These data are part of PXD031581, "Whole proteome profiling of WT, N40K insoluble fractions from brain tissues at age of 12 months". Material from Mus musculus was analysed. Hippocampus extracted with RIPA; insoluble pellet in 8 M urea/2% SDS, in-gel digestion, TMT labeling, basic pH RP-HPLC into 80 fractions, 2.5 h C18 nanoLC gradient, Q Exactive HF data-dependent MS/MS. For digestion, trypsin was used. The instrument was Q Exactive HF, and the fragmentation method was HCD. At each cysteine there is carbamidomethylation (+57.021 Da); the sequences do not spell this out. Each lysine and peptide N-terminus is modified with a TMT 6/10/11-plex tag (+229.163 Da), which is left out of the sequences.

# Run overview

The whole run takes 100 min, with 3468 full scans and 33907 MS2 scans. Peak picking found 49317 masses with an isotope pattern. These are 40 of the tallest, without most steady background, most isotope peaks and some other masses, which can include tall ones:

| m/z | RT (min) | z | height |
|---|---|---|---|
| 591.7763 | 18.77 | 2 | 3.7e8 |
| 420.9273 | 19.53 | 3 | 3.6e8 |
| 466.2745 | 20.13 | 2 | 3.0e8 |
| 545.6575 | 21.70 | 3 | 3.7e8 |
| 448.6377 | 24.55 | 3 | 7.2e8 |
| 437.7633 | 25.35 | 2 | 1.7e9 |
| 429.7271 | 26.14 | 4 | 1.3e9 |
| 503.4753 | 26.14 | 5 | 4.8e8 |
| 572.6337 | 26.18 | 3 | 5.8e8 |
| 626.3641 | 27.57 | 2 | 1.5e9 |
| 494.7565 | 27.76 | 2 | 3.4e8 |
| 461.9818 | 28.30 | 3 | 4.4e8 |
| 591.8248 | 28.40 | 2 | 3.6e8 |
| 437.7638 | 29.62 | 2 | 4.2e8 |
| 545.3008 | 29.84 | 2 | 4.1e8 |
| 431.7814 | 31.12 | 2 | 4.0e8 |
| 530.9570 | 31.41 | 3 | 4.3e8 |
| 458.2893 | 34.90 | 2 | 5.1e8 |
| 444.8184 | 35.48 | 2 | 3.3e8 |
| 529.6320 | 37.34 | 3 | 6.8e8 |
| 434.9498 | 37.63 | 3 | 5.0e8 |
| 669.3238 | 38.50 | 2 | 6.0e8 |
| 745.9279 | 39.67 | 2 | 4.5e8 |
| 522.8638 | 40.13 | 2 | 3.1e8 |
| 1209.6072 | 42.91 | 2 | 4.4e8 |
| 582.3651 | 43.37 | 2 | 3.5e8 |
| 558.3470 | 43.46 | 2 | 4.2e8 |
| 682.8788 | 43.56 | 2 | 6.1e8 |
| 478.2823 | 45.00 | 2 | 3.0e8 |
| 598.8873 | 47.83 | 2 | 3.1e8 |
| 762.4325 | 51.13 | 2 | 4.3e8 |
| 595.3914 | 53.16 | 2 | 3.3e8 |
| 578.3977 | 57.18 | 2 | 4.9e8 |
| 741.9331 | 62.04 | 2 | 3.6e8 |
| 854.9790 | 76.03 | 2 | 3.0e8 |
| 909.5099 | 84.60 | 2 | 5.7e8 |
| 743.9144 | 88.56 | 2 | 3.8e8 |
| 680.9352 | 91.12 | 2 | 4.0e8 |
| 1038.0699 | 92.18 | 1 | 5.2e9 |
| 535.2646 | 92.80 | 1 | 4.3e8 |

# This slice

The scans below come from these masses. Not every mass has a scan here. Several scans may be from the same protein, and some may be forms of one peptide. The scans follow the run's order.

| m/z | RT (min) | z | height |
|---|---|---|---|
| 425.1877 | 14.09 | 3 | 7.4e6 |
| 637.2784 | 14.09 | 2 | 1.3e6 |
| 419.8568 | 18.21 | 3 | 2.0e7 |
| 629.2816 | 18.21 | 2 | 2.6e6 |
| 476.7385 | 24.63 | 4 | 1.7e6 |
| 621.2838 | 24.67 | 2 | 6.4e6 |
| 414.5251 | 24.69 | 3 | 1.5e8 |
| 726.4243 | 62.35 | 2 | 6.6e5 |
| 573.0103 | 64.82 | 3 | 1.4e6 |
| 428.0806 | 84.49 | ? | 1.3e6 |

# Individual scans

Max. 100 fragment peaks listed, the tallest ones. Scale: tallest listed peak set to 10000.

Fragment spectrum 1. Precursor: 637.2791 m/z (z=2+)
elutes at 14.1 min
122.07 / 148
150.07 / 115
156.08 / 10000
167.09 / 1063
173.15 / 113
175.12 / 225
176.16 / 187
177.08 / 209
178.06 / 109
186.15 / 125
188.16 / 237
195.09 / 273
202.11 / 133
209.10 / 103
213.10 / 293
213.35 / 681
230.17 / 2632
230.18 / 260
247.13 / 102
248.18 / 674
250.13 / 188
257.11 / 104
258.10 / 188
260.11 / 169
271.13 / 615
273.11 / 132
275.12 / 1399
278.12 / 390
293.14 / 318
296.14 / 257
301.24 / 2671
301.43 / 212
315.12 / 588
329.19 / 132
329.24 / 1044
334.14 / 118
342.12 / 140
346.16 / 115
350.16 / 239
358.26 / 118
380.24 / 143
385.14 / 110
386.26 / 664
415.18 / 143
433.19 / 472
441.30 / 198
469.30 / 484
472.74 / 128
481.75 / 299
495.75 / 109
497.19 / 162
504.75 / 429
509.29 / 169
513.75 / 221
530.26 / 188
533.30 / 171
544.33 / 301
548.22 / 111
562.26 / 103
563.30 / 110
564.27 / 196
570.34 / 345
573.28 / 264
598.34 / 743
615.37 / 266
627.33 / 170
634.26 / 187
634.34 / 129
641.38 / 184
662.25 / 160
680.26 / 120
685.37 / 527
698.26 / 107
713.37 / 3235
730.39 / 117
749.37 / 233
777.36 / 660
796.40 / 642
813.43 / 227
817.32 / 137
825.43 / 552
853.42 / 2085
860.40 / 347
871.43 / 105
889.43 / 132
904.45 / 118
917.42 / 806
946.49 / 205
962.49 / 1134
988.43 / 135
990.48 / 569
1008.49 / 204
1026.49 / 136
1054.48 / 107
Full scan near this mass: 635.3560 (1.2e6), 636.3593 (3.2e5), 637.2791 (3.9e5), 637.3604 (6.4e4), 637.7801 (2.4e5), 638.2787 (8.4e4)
Peptide: VGM(+15.99)EDM(+15.99)GHH 0.99
Ions assigned: y1 at 156.08; y2 at 293.14; y3 at 350.16; y4 at 497.19; b1 at 329.24; b2 at 386.26; b3 at 533.30; b5 at 777.36; y2-H2O at 275.12; y4-CH4SO at 433.19; y5-CH4SO at 548.22; b3-CH4SO at 469.30; b4-CH4SO at 598.34; b5-CH4SO at 713.37; b6-CH4SO at 860.40; b7-CH4SO at 917.42; b8-CH4SO at 1054.48; a1 at 301.24; a2 at 358.26; a5 at 749.37; internal-M(+15.99)GH at 342.12; cleaved tag at 230.17

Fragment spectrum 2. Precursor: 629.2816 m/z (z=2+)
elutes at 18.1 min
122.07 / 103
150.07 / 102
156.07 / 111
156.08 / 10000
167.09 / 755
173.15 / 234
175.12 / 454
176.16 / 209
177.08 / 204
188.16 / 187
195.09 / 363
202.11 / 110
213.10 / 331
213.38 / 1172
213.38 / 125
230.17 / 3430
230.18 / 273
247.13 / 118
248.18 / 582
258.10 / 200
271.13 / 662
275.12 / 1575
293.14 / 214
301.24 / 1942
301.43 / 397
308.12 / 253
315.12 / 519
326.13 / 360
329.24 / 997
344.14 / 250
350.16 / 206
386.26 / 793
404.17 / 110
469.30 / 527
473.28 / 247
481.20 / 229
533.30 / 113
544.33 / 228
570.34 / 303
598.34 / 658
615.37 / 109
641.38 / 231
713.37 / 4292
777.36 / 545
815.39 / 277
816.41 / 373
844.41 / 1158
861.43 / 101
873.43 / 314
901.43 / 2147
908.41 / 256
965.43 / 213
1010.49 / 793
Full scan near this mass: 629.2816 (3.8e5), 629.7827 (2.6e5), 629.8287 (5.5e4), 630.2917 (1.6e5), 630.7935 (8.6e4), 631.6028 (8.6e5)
Compared with scan 1, this peptide measures about 15.99 Da lighter. Shared peaks include that scan's b1, b2, b3, b5, y1, y2 and y3. Moved by the same mass: that scan's y4 to 481.20.
Peptide: VGM(+15.99)EDMGHH 0.99
Ions assigned: y1 at 156.08; y2 at 293.14; y3 at 350.16; y4 at 481.20; b1 at 329.24; b2 at 386.26; b3 at 533.30; b5 at 777.36; b6 at 908.41; b7 at 965.43; y2-H2O at 275.12; b3-CH4SO at 469.30; b4-CH4SO at 598.34; b5-CH4SO at 713.37; b6-CH4SO at 844.41; b7-CH4SO at 901.43; a1 at 301.24; internal-MGH at 326.13; cleaved tag at 230.17

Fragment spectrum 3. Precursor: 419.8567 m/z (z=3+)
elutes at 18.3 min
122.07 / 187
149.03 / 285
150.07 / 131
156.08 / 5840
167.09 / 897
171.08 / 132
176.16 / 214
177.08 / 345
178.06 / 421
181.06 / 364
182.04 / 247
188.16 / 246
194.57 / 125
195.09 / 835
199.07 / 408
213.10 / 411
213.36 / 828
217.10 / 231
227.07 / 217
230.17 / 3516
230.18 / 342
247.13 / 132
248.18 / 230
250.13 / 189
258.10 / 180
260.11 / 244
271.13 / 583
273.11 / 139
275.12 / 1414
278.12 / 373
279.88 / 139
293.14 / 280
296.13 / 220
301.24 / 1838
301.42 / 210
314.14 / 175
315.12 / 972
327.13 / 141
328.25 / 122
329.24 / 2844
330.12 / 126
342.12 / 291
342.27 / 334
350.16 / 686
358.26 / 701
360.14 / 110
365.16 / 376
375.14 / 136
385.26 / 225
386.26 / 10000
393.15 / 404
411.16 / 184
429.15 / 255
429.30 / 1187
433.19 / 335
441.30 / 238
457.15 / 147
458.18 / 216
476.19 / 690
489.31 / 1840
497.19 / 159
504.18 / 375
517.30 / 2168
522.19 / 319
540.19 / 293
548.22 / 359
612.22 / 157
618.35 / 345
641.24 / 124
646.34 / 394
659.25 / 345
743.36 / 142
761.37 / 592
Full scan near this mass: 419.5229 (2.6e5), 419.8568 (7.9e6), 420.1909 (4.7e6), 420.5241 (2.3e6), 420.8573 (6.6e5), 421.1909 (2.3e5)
Same neutral mass as scan 2, at another charge and at about the same time. A modification may sit on another residue here, which would move the fragments between the two sites. Shared peaks include that scan's b1, b2, y1, y2 and y3.
Peptide: VGMEDM(+15.99)GHH 0.99
Ions assigned: y1 at 156.08; y2 at 293.14; y3 at 350.16; y4 at 497.19; y5 at 612.22; b1 at 329.24; b2 at 386.26; b3 at 517.30; b4 at 646.34; b5 at 761.37; y2-H2O at 275.12; y4-CH4SO at 433.19; y5-CH4SO at 548.22; b5-H2O at 743.36; a1 at 301.24; a2 at 358.26; a3 at 489.31; a4 at 618.35; internal-GH-CO at 167.09; internal-GH at 195.09; internal-M(+15.99)GH at 342.12; internal-DM(+15.99)GH at 457.15; cleaved tag at 230.17

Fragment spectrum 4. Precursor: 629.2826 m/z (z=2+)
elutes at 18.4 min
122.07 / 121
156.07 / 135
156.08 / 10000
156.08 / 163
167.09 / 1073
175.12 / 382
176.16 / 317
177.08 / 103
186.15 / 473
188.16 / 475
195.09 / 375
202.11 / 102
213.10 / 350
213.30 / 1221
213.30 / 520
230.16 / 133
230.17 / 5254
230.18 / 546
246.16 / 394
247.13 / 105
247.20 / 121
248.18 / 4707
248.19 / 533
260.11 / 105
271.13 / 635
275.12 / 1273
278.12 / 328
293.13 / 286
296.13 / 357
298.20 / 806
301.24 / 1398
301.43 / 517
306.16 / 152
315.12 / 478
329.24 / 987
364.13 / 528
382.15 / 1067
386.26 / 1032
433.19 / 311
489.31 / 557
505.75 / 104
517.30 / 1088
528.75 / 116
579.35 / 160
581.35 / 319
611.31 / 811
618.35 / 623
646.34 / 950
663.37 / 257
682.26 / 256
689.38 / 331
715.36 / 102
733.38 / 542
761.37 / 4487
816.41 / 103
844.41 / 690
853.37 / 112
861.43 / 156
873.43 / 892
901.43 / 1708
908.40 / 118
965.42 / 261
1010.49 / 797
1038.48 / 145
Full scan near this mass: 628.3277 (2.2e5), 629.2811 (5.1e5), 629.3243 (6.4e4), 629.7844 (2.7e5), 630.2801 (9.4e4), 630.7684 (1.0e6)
The same precursor as scan 2 and at about the same time. A modification may sit on another residue here, which would move the fragments between the two sites. Shared peaks include that scan's b1, b2, b6, b7, y1 and y2.
Peptide: VGMEDM(+15.99)GHH 0.99
Ions assigned: y1 at 156.08; y2 at 293.13; b1 at 329.24; b2 at 386.26; b3 at 517.30; b4 at 646.34; b5 at 761.37; b6 at 908.40; b7 at 965.42; y2-H2O at 275.12; y4-CH4SO at 433.19; b6-CH4SO at 844.41; b7-CH4SO at 901.43; b8-CH4SO at 1038.48; a1 at 301.24; a3 at 489.31; a4 at 618.35; a5 at 733.38; cleaved tag at 230.17

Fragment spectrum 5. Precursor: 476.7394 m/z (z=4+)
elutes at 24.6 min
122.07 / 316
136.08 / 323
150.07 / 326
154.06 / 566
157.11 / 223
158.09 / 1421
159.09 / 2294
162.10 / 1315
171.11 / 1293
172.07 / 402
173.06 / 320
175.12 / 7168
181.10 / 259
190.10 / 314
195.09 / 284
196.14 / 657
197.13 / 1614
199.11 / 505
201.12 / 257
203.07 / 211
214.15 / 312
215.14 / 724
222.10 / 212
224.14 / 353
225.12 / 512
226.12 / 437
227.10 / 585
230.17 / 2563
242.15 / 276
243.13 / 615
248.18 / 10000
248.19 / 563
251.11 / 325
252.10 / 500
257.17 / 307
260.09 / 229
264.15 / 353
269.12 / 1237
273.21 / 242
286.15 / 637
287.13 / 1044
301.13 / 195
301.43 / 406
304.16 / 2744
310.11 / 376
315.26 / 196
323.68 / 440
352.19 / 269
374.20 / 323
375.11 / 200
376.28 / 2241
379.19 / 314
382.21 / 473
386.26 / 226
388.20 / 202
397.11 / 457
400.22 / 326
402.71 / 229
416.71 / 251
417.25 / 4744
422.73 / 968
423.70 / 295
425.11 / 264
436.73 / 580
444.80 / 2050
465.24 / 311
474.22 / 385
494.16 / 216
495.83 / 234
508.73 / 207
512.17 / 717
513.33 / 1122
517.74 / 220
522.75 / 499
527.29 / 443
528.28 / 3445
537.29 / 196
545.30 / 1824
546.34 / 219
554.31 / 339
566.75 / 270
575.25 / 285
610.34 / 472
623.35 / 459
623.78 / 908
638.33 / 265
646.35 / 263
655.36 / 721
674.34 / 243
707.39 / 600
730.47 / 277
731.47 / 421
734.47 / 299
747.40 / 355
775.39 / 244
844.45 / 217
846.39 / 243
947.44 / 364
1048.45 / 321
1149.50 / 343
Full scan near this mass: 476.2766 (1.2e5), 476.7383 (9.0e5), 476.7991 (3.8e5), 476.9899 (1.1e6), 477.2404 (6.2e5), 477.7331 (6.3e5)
Peptide: PTGSYHGDSDLQLER 0.99
Ions assigned: y1 at 175.12; y2 at 304.16; y3 at 417.25; y4 at 545.30; b6^2 at 436.73; b7^2 at 465.24; b8^2 at 522.75; b10^2 at 623.78; y1-H2O at 157.11; y1-NH3 at 158.09; y2-H2O at 286.15; y2-NH3 at 287.13; y3-NH3 at 400.22; y4-H2O at 527.29; y4-NH3 at 528.28; y4-H2O^2 at 264.15; b4-H2O at 554.31; internal-GDS at 260.09; internal-HGD at 310.11; internal-GDSD at 375.11; immonium Y at 136.08; cleaved tag at 230.17

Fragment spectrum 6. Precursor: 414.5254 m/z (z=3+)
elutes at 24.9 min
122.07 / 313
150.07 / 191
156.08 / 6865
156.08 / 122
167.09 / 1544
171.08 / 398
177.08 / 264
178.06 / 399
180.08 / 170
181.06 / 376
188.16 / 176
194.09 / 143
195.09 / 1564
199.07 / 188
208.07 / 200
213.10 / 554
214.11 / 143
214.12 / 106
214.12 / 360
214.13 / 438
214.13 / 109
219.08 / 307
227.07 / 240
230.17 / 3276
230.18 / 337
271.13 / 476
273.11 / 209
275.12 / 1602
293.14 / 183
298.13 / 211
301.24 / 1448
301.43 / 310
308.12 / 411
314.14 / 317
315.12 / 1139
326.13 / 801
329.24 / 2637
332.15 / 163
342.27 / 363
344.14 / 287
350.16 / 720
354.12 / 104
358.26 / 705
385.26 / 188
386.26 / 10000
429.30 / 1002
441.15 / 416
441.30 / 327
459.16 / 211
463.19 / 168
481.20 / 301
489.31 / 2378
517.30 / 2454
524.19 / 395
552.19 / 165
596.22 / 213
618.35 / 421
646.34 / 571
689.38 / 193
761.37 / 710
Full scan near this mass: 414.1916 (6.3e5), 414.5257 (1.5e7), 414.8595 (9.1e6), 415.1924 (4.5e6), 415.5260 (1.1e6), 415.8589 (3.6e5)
Against scan 3, this peptide measures about 15.99 Da lighter. The peaks in common include that scan's b1, b2, b3, b4, b5, y1, y2 and y3. Shifted by that mass: that scan's y4 to 481.20, y5 to 596.22.
Peptide: VGMEDMGHH 0.99
Ions assigned: y1 at 156.08; y2 at 293.14; y3 at 350.16; y4 at 481.20; y5 at 596.22; b1 at 329.24; b2 at 386.26; b3 at 517.30; b4 at 646.34; b5 at 761.37; y2-H2O at 275.12; y3-H2O at 332.15; y4-H2O at 463.19; a1 at 301.24; a2 at 358.26; a3 at 489.31; a4 at 618.35; internal-GH-CO at 167.09; internal-GH at 195.09; internal-MGH at 326.13; internal-DMGH at 441.15; cleaved tag at 230.17

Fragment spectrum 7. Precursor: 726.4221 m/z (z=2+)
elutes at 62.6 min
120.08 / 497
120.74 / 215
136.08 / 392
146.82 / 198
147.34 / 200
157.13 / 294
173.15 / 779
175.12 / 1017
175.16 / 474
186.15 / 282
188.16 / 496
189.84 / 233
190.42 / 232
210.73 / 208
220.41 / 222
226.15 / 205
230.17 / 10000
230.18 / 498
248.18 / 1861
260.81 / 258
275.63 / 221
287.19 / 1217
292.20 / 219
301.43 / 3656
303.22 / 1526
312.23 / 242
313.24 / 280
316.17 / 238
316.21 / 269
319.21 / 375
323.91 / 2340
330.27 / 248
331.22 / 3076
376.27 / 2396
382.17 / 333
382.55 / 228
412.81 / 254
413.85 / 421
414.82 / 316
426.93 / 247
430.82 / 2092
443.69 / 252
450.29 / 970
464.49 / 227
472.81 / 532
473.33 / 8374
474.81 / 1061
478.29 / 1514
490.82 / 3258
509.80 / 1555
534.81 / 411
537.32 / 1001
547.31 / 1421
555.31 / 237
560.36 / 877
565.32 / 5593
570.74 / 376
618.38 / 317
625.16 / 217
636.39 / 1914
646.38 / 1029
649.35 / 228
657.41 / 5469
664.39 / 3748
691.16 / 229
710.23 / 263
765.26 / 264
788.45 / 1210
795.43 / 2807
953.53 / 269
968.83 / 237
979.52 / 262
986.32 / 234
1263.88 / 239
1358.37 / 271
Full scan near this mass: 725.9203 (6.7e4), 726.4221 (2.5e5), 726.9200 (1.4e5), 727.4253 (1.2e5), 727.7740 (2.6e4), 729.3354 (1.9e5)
Peptide: TFSVMPSPK 0.99
Ions assigned: y1 at 376.27; y2 at 473.33; y3 at 560.36; y4 at 657.41; y5 at 788.45; b1 at 331.22; b2 at 478.29; b3 at 565.32; b4 at 664.39; b5 at 795.43; b7 at 979.52; b3-H2O at 547.31; b4-H2O at 646.38; a1 at 303.22; a2 at 450.29; a3 at 537.32; a4 at 636.39; immonium F at 120.08; cleaved tag at 230.17

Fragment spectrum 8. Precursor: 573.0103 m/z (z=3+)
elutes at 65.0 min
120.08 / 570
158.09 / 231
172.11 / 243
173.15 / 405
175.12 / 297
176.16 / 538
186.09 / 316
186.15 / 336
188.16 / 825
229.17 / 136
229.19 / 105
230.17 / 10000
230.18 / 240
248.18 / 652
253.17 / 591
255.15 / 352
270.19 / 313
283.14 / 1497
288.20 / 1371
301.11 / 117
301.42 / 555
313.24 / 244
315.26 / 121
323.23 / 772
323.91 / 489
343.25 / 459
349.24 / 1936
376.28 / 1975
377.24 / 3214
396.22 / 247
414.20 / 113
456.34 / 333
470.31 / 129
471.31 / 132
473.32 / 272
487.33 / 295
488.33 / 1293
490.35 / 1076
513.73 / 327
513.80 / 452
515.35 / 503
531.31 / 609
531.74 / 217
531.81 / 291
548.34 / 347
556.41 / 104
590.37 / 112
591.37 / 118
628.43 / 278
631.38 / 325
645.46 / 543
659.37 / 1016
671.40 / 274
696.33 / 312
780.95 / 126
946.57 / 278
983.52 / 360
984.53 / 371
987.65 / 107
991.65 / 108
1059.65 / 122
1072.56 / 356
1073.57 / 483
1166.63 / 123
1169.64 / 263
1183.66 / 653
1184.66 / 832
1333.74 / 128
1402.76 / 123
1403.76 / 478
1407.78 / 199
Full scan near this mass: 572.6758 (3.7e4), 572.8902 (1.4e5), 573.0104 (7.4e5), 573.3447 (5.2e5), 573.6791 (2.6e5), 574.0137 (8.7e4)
Peptide: FPGQLNADLRK 0.99
Ions assigned: y1 at 376.28; y3 at 645.46; y3^2 at 323.23; b1 at 377.24; b3 at 531.31; b4 at 659.37; b8 at 1072.56; y2-NH3 at 515.35; y3-NH3 at 628.43; a1 at 349.24; a4 at 631.38; internal-PGQ at 283.14; internal-NAD at 301.11; internal-PGQL at 396.22; internal-LNAD at 414.20; immonium F at 120.08; cleaved tag at 230.17

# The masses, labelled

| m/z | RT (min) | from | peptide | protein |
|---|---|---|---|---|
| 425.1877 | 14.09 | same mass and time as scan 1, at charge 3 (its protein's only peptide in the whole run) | VGM(+15.99)EDM(+15.99)GHH | Tinagl1 (rests on one peptide) |
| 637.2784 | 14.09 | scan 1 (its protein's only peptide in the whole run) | VGM(+15.99)EDM(+15.99)GHH | Tinagl1 (rests on one peptide) |
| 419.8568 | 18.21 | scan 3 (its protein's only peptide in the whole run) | VGMEDM(+15.99)GHH | Tinagl1 (rests on one peptide) |
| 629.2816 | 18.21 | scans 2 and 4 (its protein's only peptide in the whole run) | VGMEDM(+15.99)GHH | Tinagl1 (rests on one peptide) |
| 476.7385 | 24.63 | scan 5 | PTGSYHGDSDLQLER | Tubb2a (or a close relative) |
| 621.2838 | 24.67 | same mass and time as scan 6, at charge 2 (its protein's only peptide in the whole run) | VGMEDMGHH | Tinagl1 (rests on one peptide) |
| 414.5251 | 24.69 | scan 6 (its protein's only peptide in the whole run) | VGMEDMGHH | Tinagl1 (rests on one peptide) |
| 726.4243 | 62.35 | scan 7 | TFSVMPSPK | Tubb2a (or a close relative) |
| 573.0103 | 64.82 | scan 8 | FPGQLNADLRK | Tubb2a (or a close relative) |
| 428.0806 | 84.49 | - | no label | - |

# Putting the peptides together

- Scans 5, 7 and 8: 3 peptides of Tubulin beta-2A chain (Tubb2a, Q7TMM9). These scans cover residues 32-46, 166-174 and 242-252 of its 445 residues. Each could also come from a close relative.